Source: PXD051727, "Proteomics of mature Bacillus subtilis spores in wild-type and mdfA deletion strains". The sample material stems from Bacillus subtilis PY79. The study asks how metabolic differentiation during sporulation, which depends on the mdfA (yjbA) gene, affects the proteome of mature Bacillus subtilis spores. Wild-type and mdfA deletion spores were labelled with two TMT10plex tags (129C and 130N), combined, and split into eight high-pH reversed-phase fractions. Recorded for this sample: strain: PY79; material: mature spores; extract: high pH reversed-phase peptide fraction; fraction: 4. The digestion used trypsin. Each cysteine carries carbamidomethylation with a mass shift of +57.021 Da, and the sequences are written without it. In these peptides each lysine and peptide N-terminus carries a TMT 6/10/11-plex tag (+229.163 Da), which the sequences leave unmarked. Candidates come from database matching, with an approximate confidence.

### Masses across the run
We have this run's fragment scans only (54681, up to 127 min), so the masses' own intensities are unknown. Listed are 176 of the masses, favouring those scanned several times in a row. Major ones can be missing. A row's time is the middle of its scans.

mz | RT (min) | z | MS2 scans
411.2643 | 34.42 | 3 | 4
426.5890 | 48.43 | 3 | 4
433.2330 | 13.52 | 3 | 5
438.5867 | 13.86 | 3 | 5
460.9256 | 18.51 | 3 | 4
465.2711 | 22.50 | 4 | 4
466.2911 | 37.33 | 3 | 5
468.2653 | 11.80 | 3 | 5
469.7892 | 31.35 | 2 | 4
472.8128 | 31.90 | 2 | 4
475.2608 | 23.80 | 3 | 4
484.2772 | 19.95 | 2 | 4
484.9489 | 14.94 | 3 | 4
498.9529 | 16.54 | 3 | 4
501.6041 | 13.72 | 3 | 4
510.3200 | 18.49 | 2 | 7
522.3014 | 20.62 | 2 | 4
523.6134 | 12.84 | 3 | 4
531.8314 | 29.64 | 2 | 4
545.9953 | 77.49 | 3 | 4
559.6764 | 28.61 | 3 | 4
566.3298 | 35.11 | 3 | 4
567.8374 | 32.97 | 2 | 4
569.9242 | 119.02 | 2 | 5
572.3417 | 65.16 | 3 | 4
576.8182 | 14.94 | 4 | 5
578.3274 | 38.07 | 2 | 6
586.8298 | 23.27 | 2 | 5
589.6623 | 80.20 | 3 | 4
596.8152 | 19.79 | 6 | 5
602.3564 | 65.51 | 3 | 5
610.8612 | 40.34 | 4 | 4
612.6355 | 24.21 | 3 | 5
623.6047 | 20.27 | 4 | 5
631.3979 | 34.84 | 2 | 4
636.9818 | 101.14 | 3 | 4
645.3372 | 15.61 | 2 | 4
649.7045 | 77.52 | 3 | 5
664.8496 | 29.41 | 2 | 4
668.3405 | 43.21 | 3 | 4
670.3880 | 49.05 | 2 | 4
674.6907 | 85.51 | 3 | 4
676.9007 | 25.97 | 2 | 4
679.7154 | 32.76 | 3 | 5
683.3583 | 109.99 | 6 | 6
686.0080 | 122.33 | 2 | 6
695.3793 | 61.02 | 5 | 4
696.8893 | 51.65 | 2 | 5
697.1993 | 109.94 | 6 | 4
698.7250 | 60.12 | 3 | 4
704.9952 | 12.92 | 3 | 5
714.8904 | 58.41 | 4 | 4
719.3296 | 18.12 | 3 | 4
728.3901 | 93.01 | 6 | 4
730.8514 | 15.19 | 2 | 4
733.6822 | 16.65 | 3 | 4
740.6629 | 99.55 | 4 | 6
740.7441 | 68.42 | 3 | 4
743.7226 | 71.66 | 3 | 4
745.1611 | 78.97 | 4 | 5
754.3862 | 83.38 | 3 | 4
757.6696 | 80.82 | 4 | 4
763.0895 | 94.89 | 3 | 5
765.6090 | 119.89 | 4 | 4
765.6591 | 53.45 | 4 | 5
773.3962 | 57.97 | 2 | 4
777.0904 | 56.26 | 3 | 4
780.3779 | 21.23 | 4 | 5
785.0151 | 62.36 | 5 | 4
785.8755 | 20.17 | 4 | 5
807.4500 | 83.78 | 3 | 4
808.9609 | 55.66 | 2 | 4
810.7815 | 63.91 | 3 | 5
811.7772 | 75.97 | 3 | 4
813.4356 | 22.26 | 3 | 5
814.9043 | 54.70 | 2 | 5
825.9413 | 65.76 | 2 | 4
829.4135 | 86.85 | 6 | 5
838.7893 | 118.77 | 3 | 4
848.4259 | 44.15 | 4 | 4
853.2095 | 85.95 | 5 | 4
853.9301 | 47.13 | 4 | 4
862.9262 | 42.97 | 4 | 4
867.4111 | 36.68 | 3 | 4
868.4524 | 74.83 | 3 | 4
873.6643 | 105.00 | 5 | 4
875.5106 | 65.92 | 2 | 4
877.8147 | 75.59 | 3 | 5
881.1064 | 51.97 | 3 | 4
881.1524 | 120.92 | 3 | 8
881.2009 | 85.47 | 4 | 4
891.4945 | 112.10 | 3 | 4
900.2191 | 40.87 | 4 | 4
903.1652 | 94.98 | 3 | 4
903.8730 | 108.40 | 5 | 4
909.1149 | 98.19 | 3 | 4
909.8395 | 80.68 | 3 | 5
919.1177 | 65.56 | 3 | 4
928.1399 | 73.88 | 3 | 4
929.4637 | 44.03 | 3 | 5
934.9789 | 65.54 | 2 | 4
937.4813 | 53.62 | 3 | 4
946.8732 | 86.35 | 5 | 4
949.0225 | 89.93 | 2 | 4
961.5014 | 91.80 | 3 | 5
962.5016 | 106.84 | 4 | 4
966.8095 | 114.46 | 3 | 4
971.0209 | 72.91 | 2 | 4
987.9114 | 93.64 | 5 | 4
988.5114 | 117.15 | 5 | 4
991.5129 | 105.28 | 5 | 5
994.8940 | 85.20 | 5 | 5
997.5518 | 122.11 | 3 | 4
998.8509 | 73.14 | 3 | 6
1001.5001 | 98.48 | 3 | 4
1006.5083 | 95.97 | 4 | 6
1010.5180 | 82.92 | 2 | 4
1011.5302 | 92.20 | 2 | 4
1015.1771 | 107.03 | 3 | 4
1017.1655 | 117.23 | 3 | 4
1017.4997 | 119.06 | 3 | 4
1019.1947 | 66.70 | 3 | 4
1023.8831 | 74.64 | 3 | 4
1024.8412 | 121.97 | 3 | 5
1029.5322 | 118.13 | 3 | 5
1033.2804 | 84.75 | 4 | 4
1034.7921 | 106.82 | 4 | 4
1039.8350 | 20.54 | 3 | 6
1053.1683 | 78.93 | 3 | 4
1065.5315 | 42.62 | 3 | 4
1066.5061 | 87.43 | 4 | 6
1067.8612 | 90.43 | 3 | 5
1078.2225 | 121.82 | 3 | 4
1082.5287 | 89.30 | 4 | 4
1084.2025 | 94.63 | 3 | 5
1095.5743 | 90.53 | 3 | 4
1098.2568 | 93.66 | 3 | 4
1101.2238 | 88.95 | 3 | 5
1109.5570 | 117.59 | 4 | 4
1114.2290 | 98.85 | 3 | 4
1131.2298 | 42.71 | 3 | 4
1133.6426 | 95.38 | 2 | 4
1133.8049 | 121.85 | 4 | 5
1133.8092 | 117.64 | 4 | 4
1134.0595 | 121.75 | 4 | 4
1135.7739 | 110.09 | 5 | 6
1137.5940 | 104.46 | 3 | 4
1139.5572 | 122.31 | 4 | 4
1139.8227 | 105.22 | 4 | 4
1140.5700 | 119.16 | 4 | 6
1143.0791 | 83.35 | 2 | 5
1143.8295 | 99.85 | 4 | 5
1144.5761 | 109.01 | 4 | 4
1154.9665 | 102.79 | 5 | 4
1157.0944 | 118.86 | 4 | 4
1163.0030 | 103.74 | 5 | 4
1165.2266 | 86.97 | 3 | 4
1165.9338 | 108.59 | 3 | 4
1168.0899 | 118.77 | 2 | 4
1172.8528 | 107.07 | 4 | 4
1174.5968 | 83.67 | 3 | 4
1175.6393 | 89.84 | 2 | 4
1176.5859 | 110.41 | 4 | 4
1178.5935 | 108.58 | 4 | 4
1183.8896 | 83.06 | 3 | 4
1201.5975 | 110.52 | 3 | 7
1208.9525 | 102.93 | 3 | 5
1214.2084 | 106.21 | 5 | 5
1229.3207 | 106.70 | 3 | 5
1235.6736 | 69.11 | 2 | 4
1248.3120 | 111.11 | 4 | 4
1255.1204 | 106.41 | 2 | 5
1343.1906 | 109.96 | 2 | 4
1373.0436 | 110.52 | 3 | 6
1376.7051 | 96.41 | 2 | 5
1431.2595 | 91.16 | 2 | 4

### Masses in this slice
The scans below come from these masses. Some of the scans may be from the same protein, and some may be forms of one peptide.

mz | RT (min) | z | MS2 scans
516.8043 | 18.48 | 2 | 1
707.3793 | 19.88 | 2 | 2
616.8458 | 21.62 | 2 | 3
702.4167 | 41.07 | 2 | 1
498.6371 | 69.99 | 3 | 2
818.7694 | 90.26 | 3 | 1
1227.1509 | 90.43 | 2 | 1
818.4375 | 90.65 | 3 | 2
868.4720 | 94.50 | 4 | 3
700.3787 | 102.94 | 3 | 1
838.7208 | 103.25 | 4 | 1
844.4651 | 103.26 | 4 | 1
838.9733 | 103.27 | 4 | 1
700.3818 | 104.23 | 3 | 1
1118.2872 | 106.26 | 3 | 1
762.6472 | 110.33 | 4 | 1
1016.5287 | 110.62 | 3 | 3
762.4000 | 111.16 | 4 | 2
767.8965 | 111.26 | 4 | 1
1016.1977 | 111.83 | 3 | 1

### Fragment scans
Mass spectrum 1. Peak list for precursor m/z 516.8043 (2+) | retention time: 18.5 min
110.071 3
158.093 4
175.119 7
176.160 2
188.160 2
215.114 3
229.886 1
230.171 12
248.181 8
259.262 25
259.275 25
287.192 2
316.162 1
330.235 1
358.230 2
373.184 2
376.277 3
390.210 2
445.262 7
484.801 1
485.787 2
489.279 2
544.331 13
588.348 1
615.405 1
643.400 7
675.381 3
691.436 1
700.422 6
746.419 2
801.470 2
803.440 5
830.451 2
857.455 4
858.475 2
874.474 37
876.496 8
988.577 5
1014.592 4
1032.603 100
Possible identities:
* GASVVGTGR, 99%
Source protein: Bifunctional malic/malolactic enzyme (ytsJ, O34962)
Peak identities:
mz,ion
175.119,y1 +R
390.210,y4 +GTG
489.279,y5 +V
588.348,y6 +V
675.381,y7 +S
746.419,y8 +A
287.192,b1 +G
358.230,b2 +A
445.262,b3 +S
544.331,b4 +V
643.400,b5 +V
700.422,b6 +G
801.470,b7 +T
158.093,y1-NH3
215.114,y2-NH3
316.162,y3-NH3
373.184,y4-NH3
330.235,a2
615.405,a5
1032.603,precursor
230.171,tag ion

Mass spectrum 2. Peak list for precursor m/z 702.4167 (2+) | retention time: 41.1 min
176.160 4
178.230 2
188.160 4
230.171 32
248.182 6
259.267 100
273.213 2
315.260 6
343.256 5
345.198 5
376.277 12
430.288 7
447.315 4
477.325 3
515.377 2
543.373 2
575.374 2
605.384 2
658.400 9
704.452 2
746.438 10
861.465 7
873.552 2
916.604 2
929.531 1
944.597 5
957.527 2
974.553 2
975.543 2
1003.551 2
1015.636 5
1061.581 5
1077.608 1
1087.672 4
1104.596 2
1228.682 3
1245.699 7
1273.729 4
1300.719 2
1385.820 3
Possible identities:
* ISIN[Deamidated]GNQAK, 99%
Source protein: RQC P-site tRNA stabilizing factor (rqcP, P37557)
Peak identities:
mz,ion
376.277,y1 +K
447.315,y2 +A
575.374,y3 +Q
746.438,y5 +GN
861.465,y6 +N[Deamidated]
974.553,y7 +I
1061.581,y8 +S
343.256,b1 +I
430.288,b2 +S
543.373,b3 +I
658.400,b4 +N[Deamidated]
957.527,b7 +GNQ
315.260,a1
515.377,a3
929.531,a7
230.171,tag ion

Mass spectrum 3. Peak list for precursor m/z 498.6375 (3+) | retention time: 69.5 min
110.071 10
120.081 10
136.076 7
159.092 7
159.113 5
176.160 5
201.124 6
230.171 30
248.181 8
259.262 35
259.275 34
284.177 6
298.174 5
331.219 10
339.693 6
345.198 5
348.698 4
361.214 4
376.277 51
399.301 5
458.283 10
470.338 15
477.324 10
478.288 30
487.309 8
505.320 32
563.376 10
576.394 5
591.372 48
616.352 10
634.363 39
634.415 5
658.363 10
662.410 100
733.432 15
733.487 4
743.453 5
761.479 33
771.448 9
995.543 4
Possible identities:
* TFIAVVEEK, 99%
Source protein: HTH-type transcriptional regulator CysL (cysL, P39647)
Peak identities:
mz,ion
376.277,y1 +K
505.320,y2 +E
634.363,y3 +E
733.432,y4 +V
331.219,b1 +T
478.288,b2 +F
591.372,b3 +I
662.410,b4 +A
761.479,b5 +V
487.309,y2-H2O
616.352,y3-H2O
563.376,a3
634.415,a4
733.487,a5
120.081,immonium F
230.171,tag ion

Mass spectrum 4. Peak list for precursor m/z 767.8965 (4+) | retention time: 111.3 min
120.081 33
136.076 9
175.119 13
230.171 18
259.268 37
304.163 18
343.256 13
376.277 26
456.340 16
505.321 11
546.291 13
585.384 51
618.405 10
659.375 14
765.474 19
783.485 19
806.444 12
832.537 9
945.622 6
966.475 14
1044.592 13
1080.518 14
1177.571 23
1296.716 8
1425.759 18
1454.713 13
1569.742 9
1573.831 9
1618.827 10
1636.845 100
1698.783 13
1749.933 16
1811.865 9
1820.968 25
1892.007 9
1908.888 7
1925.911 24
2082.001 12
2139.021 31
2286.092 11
Possible identities:
* LLEPTFGGVNLEDIAAPNCFIIEER and a sodium ion in place of a proton (+21.982 Da), position not fixed by the fragments, 90%
Source protein: Bifunctional malic/malolactic enzyme (ytsJ, O34962)
Peak identities:
mz,ion
175.119,y1 +R
304.163,y2 +E
546.291,y4 +IE
659.375,y5 +I
806.444,y6 +F
966.475,y7 +C
1080.518,y8 +N
1177.571,y9 +P
1569.742,y13
1698.783,y14 +E
1811.865,y15 +L
1925.911,y16 +N
2082.001,y18 +GV
2139.021,y19 +G
2286.092,y20 +F
343.256,b1 +L
456.340,b2 +L
585.384,b3 +E
783.485,b5 +PT
1044.592,b8 +FGG
1636.845,b13
1749.933,b14 +I
1820.968,b15 +A
1892.007,b16 +A
1908.888,y16-NH3
765.474,b5-H2O
1618.827,b13-H2O
120.081,immonium F
230.171,tag ion

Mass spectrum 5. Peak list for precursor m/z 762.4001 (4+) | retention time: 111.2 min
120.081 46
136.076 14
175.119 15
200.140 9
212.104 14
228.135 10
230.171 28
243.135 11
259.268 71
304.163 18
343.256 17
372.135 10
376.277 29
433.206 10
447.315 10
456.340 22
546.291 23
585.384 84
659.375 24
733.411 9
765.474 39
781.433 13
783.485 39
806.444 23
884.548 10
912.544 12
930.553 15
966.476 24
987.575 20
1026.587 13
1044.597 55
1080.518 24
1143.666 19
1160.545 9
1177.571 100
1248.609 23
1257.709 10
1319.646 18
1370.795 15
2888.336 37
Compared with scan 4, the neutral mass is about 21.99 Da lighter. Shared peaks include that scan's y1, y2, y4, y5, y6, y7, y8 and y9.
Possible identities:
* LLEPTFGGVNLEDIAAPNCFIIEER, 99%
Source protein: Bifunctional malic/malolactic enzyme (ytsJ, O34962)
Peak identities:
mz,ion
175.119,y1 +R
304.163,y2 +E
433.206,y3 +E
546.291,y4 +I
659.375,y5 +I
806.444,y6 +F
966.476,y7 +C
1080.518,y8 +N
1177.571,y9 +P
1248.609,y10 +A
1319.646,y11 +A
343.256,b1 +L
456.340,b2 +L
585.384,b3 +E
783.485,b5 +PT
930.553,b6 +F
987.575,b7 +G
1044.597,b8 +G
1143.666,b9 +V
1257.709,b10 +N
1370.795,b11 +L
1160.545,y9-NH3
765.474,b5-H2O
912.544,b6-H2O
1026.587,b8-H2O
200.140,int. NL-CO
212.104,int. PN
228.135,int. NL
243.135,int. LE
372.135,int. PNC
120.081,immonium F
230.171,tag ion

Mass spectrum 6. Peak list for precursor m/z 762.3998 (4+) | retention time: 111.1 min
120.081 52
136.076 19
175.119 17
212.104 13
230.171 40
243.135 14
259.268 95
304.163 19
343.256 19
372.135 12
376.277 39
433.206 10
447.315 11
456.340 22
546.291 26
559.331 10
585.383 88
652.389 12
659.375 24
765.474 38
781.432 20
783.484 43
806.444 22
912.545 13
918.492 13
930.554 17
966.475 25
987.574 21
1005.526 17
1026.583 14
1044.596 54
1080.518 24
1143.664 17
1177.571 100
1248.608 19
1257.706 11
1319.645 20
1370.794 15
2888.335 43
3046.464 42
Same precursor as scan 5 and at about the same time. Shared peaks include that scan's y4, y5, y6, y7, y8, y9, y10 and y11.
Possible identities:
* LLEPTFGGVNLEDIAAPNCFIIEER, 99%
Source protein: Bifunctional malic/malolactic enzyme (ytsJ, O34962)
Peak identities:
mz,ion
175.119,y1 +R
304.163,y2 +E
433.206,y3 +E
546.291,y4 +I
659.375,y5 +I
806.444,y6 +F
966.475,y7 +C
1080.518,y8 +N
1177.571,y9 +P
1248.608,y10 +A
1319.645,y11 +A
343.256,b1 +L
456.340,b2 +L
585.383,b3 +E
783.484,b5 +PT
930.554,b6 +F
987.574,b7 +G
1044.596,b8 +G
1143.664,b9 +V
1257.706,b10 +N
1370.794,b11 +L
765.474,b5-H2O
912.545,b6-H2O
1026.583,b8-H2O
212.104,int. PN
243.135,int. LE
372.135,int. PNC
120.081,immonium F
230.171,tag ion

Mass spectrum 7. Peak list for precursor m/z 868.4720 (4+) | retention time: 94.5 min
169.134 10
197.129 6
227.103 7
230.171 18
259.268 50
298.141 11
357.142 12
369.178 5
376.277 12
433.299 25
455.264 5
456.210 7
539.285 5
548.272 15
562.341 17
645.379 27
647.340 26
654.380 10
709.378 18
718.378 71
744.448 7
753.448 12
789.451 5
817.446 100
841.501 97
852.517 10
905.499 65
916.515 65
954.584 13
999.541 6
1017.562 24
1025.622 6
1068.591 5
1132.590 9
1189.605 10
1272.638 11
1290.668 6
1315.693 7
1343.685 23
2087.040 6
Possible identities:
* GNM[Oxidation]VAVVTDGTAVLGLGNIGPEAALPVM[Oxidation]EGK, 90%
Source protein: Bifunctional malic/malolactic enzyme (ytsJ, O34962)
Peak identities:
mz,ion
376.277,y1 +K
433.299,y2 +G
562.341,y3 +E
709.378,y4 +M[Oxidation]
905.499,y6 +PV
548.272,b3 +GNM[Oxidation]
647.340,b4 +V
718.378,b5 +A
817.446,b6 +V
916.515,b7 +V
1017.562,b8 +T
1132.590,b9 +D
1189.605,b10 +G
1290.668,b11 +T
645.379,y4-CH4SO
744.448,y5-CH4SO
841.501,y6-CH4SO
954.584,y7-CH4SO
1025.622,y8-CH4SO
654.380,b5-CH4SO
753.448,b6-CH4SO
852.517,b7-CH4SO
1068.591,b9-CH4SO
1272.638,b11-H2O
1343.685,b12-H2O
789.451,a6
169.134,int. PV-CO
197.129,int. PV
227.103,int. PE
298.141,int. PEA
369.178,int. PEAA
230.171,tag ion

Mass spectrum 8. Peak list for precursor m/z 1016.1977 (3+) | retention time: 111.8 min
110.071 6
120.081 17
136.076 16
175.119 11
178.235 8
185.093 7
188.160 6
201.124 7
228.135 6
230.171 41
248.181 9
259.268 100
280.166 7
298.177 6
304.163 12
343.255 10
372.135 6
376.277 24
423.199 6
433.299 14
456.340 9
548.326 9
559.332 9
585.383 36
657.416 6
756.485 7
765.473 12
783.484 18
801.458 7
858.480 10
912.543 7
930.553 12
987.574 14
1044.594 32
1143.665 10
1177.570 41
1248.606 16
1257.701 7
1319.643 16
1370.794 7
The same neutral mass as scan 5, at another charge. The peaks in common include that scan's b9, b10, b11, y1, y2, y9, y10 and y11.
Possible identities:
* LLEPTFGGVNLEDIAAPNCFIIEER, 99%
Source protein: Bifunctional malic/malolactic enzyme (ytsJ, O34962)
Peak identities:
mz,ion
175.119,y1 +R
304.163,y2 +E
1177.570,y9
1248.606,y10 +A
1319.643,y11 +A
343.255,b1 +L
456.340,b2 +L
585.383,b3 +E
783.484,b5 +PT
930.553,b6 +F
987.574,b7 +G
1044.594,b8 +G
1143.665,b9 +V
1257.701,b10 +N
1370.794,b11 +L
765.473,b5-H2O
912.543,b6-H2O
228.135,int. NL
372.135,int. PNC
120.081,immonium F
230.171,tag ion

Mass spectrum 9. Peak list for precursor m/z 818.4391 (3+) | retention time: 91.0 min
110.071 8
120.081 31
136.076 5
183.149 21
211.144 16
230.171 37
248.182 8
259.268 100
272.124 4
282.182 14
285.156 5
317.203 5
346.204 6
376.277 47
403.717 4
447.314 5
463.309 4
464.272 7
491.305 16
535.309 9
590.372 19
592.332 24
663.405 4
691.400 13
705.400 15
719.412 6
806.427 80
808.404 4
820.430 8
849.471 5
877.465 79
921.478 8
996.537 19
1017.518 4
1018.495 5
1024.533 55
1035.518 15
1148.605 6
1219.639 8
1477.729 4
Possible identities:
* SFAGVDAFPIALNTN[Deamidated]DVDK, 99%
Source protein: Bifunctional malic/malolactic enzyme (ytsJ, O34962)
Peak identities:
mz,ion
376.277,y1 +K
491.305,y2 +D
590.372,y3 +V
705.400,y4 +D
820.430,y5 +N[Deamidated]
921.478,y6 +T
1035.518,y7 +N
1148.605,y8 +L
1219.639,y9 +A
317.203,b1 +S
464.272,b2 +F
535.309,b3 +A
592.332,b4 +G
691.400,b5 +V
806.427,b6 +D
877.465,b7 +A
1024.533,b8 +F
1018.495,y7-NH3
663.405,a5
849.471,a7
996.537,a8
183.149,int. PI-CO
211.144,int. PI
272.124,int. GVD
282.182,int. PIA
120.081,immonium F
230.171,tag ion

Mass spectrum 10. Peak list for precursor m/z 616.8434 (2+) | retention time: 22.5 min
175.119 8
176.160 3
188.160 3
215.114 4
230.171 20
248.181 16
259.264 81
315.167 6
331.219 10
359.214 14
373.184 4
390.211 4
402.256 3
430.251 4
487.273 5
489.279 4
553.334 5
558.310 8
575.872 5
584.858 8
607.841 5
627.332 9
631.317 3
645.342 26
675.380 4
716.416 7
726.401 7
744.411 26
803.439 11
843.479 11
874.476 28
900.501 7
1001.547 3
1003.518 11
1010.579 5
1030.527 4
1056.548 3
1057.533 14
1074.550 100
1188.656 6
Against scan 1, this peptide measures about 200.08 Da heavier. The peaks in common include scan 1's y1, y4, y5 and y7. Moved by the same mass: that scan's b1 to 487.273 (b3 here), b2 to 558.310 (b4 here), b3 to 645.342 (b5 here), b4 to 744.411 (b6 here), b5 to 843.479 (b7 here).
Possible identities:
* EAGASVVGTGR, 99%
Source protein: Bifunctional malic/malolactic enzyme (ytsJ, O34962)
Peak identities:
mz,ion
175.119,y1 +R
390.211,y4 +GTG
489.279,y5 +V
675.380,y7 +SV
803.439,y9 +GA
874.476,y10 +A
359.214,b1 +E
430.251,b2 +A
487.273,b3 +G
558.310,b4 +A
645.342,b5 +S
744.411,b6 +V
843.479,b7 +V
900.501,b8 +G
1001.547,b9 +T
215.114,y2-NH3
373.184,y4-NH3
627.332,b5-H2O
726.401,b6-H2O
331.219,a1
402.256,a2
716.416,a6
607.841,precursor-H2O^2
315.167,int. GASV
230.171,tag ion

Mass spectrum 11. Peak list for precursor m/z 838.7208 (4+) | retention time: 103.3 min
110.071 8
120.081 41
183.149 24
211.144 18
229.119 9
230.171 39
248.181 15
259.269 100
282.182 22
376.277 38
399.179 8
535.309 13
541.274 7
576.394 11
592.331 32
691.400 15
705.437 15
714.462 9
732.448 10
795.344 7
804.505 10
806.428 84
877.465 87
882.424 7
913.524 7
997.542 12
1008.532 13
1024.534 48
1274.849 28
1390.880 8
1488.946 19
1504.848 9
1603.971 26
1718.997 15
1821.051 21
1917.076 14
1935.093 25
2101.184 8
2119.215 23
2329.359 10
Relative to scan 9, this peptide measures about 898.56 Da heavier. The peaks in common include that scan's b3, b4, b5, b6, b7, b8 and y1. Shifted by that mass: that scan's y3 to 1488.946 (y9 here), y4 to 1603.971 (y10 here), y5 to 1718.997 (y11 here).
Possible identities:
* SFAGVDAFPIALNTN[Deamidated]DVDKIVETVK, 65%
* SFAGVDAFPIALN[Deamidated]TNDVDKIVETVK, 25%
Localization is not certain.
Source protein: Bifunctional malic/malolactic enzyme (ytsJ, O34962)
Peak identities (top candidate):
mz,ion
376.277,y1 +K
576.394,y3 +TV
705.437,y4 +E
804.505,y5 +V
1274.849,y7 +KI
1488.946,y9 +VD
1603.971,y10 +D
1718.997,y11 +N[Deamidated]
535.309,b3 +SFA
592.331,b4 +G
691.400,b5 +V
806.428,b6 +D
877.465,b7 +A
1024.534,b8 +F
1917.076,y13-NH3
2101.184,y15-NH3
183.149,int. PI-CO
211.144,int. PI
229.119,int. VE
282.182,int. PIA
120.081,immonium F
230.171,tag ion

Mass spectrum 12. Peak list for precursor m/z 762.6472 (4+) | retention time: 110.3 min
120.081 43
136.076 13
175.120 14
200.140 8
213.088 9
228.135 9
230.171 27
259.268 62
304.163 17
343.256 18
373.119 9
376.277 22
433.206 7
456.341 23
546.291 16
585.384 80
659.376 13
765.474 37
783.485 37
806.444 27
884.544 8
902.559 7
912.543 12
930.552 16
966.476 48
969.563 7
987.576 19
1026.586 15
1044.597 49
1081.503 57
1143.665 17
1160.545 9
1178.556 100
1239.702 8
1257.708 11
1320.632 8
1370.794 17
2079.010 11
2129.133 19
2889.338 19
Against scan 5, the neutral mass is about 0.99 Da heavier. Shared peaks include scan 5's b11, y1, y2, y3, y4, y5, y6 and y7. Moved by the same mass: scan 5's y8 to 1081.503, y9 to 1178.556, y11 to 1320.632.
Possible identities:
* LLEPTFGGVNLEDIAAPN[Deamidated]CFIIEER, 99%
Source protein: Bifunctional malic/malolactic enzyme (ytsJ, O34962)
Peak identities:
mz,ion
175.120,y1 +R
304.163,y2 +E
433.206,y3 +E
546.291,y4 +I
659.376,y5 +I
806.444,y6 +F
966.476,y7 +C
1081.503,y8 +N[Deamidated]
1178.556,y9 +P
1320.632,y11 +AA
343.256,b1 +L
456.341,b2 +L
585.384,b3 +E
783.485,b5 +PT
930.552,b6 +F
987.576,b7 +G
1044.597,b8 +G
1143.665,b9 +V
1257.708,b10 +N
1370.794,b11 +L
1160.545,y9-H2O
765.474,b5-H2O
912.543,b6-H2O
969.563,b7-H2O
1026.586,b8-H2O
1239.702,b10-H2O
902.559,a6
200.140,int. NL-CO
213.088,int. PN[Deamidated]
228.135,int. NL
373.119,int. PN[Deamidated]C
120.081,immonium F
230.171,tag ion

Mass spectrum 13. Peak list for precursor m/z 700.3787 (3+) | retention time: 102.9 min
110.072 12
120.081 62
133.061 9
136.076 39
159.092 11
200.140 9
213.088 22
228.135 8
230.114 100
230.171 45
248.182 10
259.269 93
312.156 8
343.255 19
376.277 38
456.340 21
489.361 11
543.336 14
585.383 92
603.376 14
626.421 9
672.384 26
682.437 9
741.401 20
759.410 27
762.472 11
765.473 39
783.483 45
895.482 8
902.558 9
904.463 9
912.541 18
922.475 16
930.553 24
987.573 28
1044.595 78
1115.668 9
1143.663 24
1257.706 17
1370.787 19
Relative to scan 6, this peptide measures about 947.46 Da lighter. Recurring here: scan 6's b3, b5, b6, b7, b8, b9, b10 and b11. Moved by the same mass: that scan's y8 to 133.061 (y1 here), y9 to 230.114 (y2 here).
Possible identities:
* LLEPTFGGVNLEDIAAPN, 99%
Source protein: Bifunctional malic/malolactic enzyme (ytsJ, O34962)
Peak identities:
mz,ion
133.061,y1 +N
230.114,y2 +P
343.255,b1 +L
456.340,b2 +L
585.383,b3 +E
682.437,b4 +P
783.483,b5 +T
930.553,b6 +F
987.573,b7 +G
1044.595,b8 +G
1143.663,b9 +V
1257.706,b10 +N
1370.787,b11 +L
213.088,y2-NH3
765.473,b5-H2O
912.541,b6-H2O
902.558,a6
1115.668,a9
200.140,int. NL-CO
228.135,int. NL
120.081,immonium F
230.171,tag ion

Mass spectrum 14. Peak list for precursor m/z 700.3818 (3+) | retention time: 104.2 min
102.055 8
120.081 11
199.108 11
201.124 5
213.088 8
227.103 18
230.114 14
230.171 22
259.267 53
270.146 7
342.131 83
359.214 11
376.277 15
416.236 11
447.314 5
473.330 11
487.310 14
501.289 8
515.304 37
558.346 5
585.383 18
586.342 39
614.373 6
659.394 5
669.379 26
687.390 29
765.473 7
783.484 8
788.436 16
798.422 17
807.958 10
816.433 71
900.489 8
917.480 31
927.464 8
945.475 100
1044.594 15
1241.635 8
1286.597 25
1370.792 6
The same precursor as scan 13. Shared peaks include scan 13's b3, b5, b8, b11 and y2.
Possible identities:
* LLEPTFGGVNLEDIAAPN, 85%
* none of these, 15%
Source protein: Bifunctional malic/malolactic enzyme (ytsJ, O34962)
Peak identities:
mz,ion
230.114,y2 +PN
585.383,b3 +LLE
783.484,b5 +PT
1044.594,b8 +FGG
1370.792,b11 +VNL
213.088,y2-NH3
765.473,b5-H2O
102.055,immonium E
120.081,immonium F
230.171,tag ion

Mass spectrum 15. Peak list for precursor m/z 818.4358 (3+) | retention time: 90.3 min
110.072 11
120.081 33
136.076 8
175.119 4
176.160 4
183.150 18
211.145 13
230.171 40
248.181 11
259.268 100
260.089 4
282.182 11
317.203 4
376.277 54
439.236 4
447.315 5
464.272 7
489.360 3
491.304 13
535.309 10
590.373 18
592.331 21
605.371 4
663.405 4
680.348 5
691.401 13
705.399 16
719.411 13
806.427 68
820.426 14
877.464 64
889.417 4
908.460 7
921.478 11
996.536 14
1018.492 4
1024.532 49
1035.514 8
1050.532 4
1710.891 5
Same precursor as scan 9. The peaks in common include scan 9's b8, y1, y2, y3, y4, y5, y6 and y7.
Possible identities:
* SFAGVDAFPIALNTN[Deamidated]DVDK, 99%
Source protein: Bifunctional malic/malolactic enzyme (ytsJ, O34962)
Peak identities:
mz,ion
376.277,y1 +K
491.304,y2 +D
590.373,y3 +V
705.399,y4 +D
820.426,y5 +N[Deamidated]
921.478,y6 +T
1035.514,y7 +N
317.203,b1 +S
464.272,b2 +F
535.309,b3 +A
592.331,b4 +G
691.401,b5 +V
806.427,b6 +D
877.464,b7 +A
1024.532,b8 +F
1018.492,y7-NH3
663.405,a5
996.536,a8
183.150,int. PI-CO
211.145,int. PI
282.182,int. PIA
120.081,immonium F
230.171,tag ion

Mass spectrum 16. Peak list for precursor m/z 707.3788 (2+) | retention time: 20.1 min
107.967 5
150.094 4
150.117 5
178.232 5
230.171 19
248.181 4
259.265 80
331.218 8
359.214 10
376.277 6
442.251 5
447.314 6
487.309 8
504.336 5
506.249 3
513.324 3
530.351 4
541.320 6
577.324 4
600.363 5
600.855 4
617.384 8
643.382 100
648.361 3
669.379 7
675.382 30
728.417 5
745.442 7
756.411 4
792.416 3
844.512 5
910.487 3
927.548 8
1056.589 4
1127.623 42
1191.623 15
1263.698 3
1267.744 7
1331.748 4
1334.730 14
Possible identities:
* EM[Oxidation]VQSM[Oxidation]AK, 90%
Source protein: Bifunctional malic/malolactic enzyme (ytsJ, O34962)
Peak identities:
mz,ion
376.277,y1 +K
447.314,y2 +A
359.214,b1 +E
506.249,b2 +M[Oxidation]
530.351,y3-CH4SO
617.384,y4-CH4SO
745.442,y5-CH4SO
792.416,y5-NH3
844.512,y6-CH4SO
442.251,b2-CH4SO
541.320,b3-CH4SO
669.379,b4-CH4SO
756.411,b5-CH4SO
331.218,a1
577.324,a3
675.382,precursor-CH4SO^2
230.171,tag ion

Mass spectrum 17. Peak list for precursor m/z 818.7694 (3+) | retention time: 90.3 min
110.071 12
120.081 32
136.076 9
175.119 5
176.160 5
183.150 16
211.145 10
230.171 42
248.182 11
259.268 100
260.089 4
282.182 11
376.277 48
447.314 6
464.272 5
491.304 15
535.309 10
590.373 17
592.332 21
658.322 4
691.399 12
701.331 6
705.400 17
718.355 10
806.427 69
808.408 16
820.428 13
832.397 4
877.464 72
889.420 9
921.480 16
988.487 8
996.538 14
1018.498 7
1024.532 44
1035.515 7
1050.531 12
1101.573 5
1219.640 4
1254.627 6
Possible identities:
* SFAGVDAFPIALNTN[Deamidated]DVDK as its M+1 isotope, 90%
Source protein: Bifunctional malic/malolactic enzyme (ytsJ, O34962)
Peak identities:
mz,ion
376.277,y1 +K
491.304,y2 +D
590.373,y3 +V
705.400,y4 +D
820.428,y5 +N[Deamidated]
921.480,y6 +T
1035.515,y7 +N
1219.640,y9 +AL
464.272,b2 +SF
535.309,b3 +A
592.332,b4 +G
691.399,b5 +V
806.427,b6 +D
877.464,b7 +A
1024.532,b8 +F
1018.498,y7-NH3
996.538,a8
183.150,int. PI-CO
211.145,int. PI
282.182,int. PIA
120.081,immonium F
230.171,tag ion

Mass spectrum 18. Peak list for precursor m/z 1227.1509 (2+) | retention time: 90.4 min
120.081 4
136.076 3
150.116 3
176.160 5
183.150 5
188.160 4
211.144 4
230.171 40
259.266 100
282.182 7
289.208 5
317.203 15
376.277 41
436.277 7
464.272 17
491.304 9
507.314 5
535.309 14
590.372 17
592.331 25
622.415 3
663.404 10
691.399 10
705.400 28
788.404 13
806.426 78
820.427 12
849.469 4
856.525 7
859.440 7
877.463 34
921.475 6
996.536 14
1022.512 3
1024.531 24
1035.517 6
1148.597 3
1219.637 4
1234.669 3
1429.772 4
Same neutral mass as scan 15, at another charge and at about the same time. Shared peaks include that scan's b8, y1, y2, y3, y4, y5, y6 and y7.
Possible identities:
* SFAGVDAFPIALNTN[Deamidated]DVDK, 99%
Source protein: Bifunctional malic/malolactic enzyme (ytsJ, O34962)
Peak identities:
mz,ion
376.277,y1 +K
491.304,y2 +D
590.372,y3 +V
705.400,y4 +D
820.427,y5 +N[Deamidated]
921.475,y6 +T
1035.517,y7 +N
1148.597,y8 +L
1219.637,y9 +A
1429.772,y11 +PI
317.203,b1 +S
464.272,b2 +F
535.309,b3 +A
592.331,b4 +G
691.399,b5 +V
806.426,b6 +D
877.463,b7 +A
1024.531,b8 +F
1234.669,b10 +PI
289.208,a1
436.277,a2
507.314,a3
663.404,a5
849.469,a7
996.536,a8
183.150,int. PI-CO
211.144,int. PI
282.182,int. PIA
120.081,immonium F
230.171,tag ion

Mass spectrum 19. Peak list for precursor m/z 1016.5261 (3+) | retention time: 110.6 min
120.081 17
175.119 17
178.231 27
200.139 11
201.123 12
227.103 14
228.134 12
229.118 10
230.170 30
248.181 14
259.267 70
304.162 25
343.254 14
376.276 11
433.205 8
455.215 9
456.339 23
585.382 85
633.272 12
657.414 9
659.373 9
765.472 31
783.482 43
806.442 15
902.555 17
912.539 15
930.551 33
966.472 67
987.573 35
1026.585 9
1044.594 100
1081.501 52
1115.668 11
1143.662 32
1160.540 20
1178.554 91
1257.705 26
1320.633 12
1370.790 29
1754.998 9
Same neutral mass as scan 12, at another charge and at about the same time. Shared peaks include scan 12's y2, y3, y5, y6, y7, y8, y9 and y11.
Possible identities:
* LLEPTFGGVNLEDIAAPN[Deamidated]CFIIEER, 99%
Source protein: Bifunctional malic/malolactic enzyme (ytsJ, O34962)
Peak identities:
mz,ion
175.119,y1 +R
304.162,y2 +E
433.205,y3 +E
659.373,y5 +II
806.442,y6 +F
966.472,y7 +C
1081.501,y8 +N[Deamidated]
1178.554,y9 +P
1320.633,y11 +AA
343.254,b1 +L
456.339,b2 +L
585.382,b3 +E
783.482,b5 +PT
930.551,b6 +F
987.573,b7 +G
1044.594,b8 +G
1143.662,b9 +V
1257.705,b10 +N
1370.790,b11 +L
1160.540,y9-H2O
765.472,b5-H2O
912.539,b6-H2O
1026.585,b8-H2O
902.555,a6
1115.668,a9
200.139,int. NL-CO
201.123,int. DI-CO
227.103,int. EP
228.134,int. NL
229.118,int. DI
633.272,int. PN[Deamidated]CFI
120.081,immonium F
230.170,tag ion

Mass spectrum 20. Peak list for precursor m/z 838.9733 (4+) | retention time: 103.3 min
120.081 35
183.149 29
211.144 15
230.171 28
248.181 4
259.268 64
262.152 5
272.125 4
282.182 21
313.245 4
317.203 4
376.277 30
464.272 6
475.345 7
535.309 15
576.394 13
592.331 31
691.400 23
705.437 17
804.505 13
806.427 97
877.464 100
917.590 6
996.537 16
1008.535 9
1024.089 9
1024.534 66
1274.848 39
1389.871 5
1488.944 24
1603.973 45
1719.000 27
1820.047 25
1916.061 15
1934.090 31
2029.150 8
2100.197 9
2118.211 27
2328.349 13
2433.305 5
Possible identities:
* SFAGVDAFPIALNTN[Deamidated]DVDKIVETVK as its M+1 isotope, 65%
* SFAGVDAFPIALN[Deamidated]TNDVDKIVETVK as its M+1 isotope, 25%
Source protein: Bifunctional malic/malolactic enzyme (ytsJ, O34962)
Peak identities (top candidate):
mz,ion
376.277,y1 +K
475.345,y2 +V
576.394,y3 +T
705.437,y4 +E
804.505,y5 +V
917.590,y6 +I
1274.848,y7 +K
1389.871,y8 +D
1488.944,y9 +V
1603.973,y10 +D
1719.000,y11 +N[Deamidated]
1820.047,y12 +T
1934.090,y13 +N
1024.089,y14^2 +L
2118.211,y15 +A
2328.349,y17 +PI
317.203,b1 +S
464.272,b2 +F
535.309,b3 +A
592.331,b4 +G
691.400,b5 +V
806.427,b6 +D
877.464,b7 +A
1024.534,b8 +F
2029.150,y14-H2O
2100.197,y15-H2O
996.537,a8
183.149,int. PI-CO
211.144,int. PI
272.125,int. GVD
282.182,int. PIA
120.081,immonium F
230.171,tag ion

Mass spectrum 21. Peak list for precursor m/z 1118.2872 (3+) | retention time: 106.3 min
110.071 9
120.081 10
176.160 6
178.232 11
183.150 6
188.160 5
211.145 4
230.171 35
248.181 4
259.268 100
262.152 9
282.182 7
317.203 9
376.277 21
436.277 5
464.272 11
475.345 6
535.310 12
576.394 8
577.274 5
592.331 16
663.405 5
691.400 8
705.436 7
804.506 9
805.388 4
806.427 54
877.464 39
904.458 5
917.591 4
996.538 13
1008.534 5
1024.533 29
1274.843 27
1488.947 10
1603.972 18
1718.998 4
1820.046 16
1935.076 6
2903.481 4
Relative to scan 9, this peptide measures about 899.54 Da heavier. Recurring here: that scan's b2, b3, b4, b5, b6, b7, b8 and y1. Moved by the same mass: scan 9's y7 to 1935.076 (y13 here).
Possible identities:
* SFAGVDAFPIALN[Deamidated]TN[Deamidated]DVDKIVETVK, 95%
Source protein: Bifunctional malic/malolactic enzyme (ytsJ, O34962)
Peak identities:
mz,ion
376.277,y1 +K
475.345,y2 +V
576.394,y3 +T
705.436,y4 +E
804.506,y5 +V
917.591,y6 +I
1274.843,y7 +K
1488.947,y9 +VD
1603.972,y10 +D
1718.998,y11 +N[Deamidated]
1820.046,y12 +T
1935.076,y13 +N[Deamidated]
317.203,b1 +S
464.272,b2 +F
535.310,b3 +A
592.331,b4 +G
691.400,b5 +V
806.427,b6 +D
877.464,b7 +A
1024.533,b8 +F
436.277,a2
663.405,a5
996.538,a8
183.150,int. PI-CO
211.145,int. PI
282.182,int. PIA
120.081,immonium F
230.171,tag ion

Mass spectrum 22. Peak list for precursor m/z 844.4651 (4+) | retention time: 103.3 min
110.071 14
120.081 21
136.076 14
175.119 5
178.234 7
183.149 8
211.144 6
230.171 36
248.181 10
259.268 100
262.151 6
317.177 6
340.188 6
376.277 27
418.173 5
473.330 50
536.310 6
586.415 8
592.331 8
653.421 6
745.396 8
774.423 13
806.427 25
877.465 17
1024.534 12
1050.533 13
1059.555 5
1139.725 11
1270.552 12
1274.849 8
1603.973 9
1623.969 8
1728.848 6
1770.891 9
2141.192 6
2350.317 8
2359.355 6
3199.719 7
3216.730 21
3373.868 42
Possible identities:
* SFAGVDAFPIALNTNDVDKIVETVK plus an aluminium ion in place of three protons (+23.958 Da), site not determined, 40%
* none of these, 60%
Source protein: Bifunctional malic/malolactic enzyme (ytsJ, O34962), if the peptide is right
Peak identities:
mz,ion
376.277,y1 +K
1274.849,y7
2141.192,y15
592.331,b4
806.427,b6 +VD
877.465,b7 +A
1024.534,b8 +F
120.081,immonium F
230.171,tag ion

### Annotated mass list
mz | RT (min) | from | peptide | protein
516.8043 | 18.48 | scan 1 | GASVVGTGR | ytsJ
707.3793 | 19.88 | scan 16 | EM[Oxidation]VQSM[Oxidation]AK | ytsJ
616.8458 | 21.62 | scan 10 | EAGASVVGTGR | ytsJ
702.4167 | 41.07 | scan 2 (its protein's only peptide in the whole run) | ISIN[Deamidated]GNQAK | rqcP (rests on one peptide)
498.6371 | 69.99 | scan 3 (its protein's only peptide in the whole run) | TFIAVVEEK | cysL (rests on one peptide)
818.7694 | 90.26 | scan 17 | SFAGVDAFPIALNTN[Deamidated]DVDK as its M+1 isotope | ytsJ
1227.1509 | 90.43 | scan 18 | SFAGVDAFPIALNTN[Deamidated]DVDK | ytsJ
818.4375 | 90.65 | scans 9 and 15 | SFAGVDAFPIALNTN[Deamidated]DVDK | ytsJ
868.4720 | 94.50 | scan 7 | GNM[Oxidation]VAVVTDGTAVLGLGNIGPEAALPVM[Oxidation]EGK | ytsJ
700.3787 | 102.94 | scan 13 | LLEPTFGGVNLEDIAAPN | ytsJ
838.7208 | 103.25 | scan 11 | SFAGVDAFPIALNTN[Deamidated]DVDKIVETVK (site uncertain) | ytsJ
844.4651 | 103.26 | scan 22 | SFAGVDAFPIALNTNDVDKIVETVK, carrying an aluminium ion in place of three protons (+23.958 Da) at an undetermined site (only a guess) | ytsJ, if the peptide is right
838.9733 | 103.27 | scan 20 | SFAGVDAFPIALNTN[Deamidated]DVDKIVETVK as its M+1 isotope (uncertain) | ytsJ
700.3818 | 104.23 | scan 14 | LLEPTFGGVNLEDIAAPN | ytsJ
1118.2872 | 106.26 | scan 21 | SFAGVDAFPIALN[Deamidated]TN[Deamidated]DVDKIVETVK | ytsJ
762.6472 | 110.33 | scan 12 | LLEPTFGGVNLEDIAAPN[Deamidated]CFIIEER | ytsJ
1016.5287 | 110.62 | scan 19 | LLEPTFGGVNLEDIAAPN[Deamidated]CFIIEER | ytsJ
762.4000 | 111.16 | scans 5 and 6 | LLEPTFGGVNLEDIAAPNCFIIEER | ytsJ
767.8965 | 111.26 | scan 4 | LLEPTFGGVNLEDIAAPNCFIIEER + a sodium ion in place of a proton (+21.982 Da) (site open) | ytsJ
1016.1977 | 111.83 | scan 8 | LLEPTFGGVNLEDIAAPNCFIIEER | ytsJ

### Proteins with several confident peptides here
- Scans 1, 4, 5, 6, 7, 8, 9, 10, 11, 12, 13, 14, 15, 16, 17, 18, 19, 20 and 21: 8 peptides of Bifunctional malic/malolactic enzyme (ytsJ, O34962). These scans cover residues 61-91, 97-146, 270-277 and 298-308 of its 410 residues. Scan 22 may belong here too.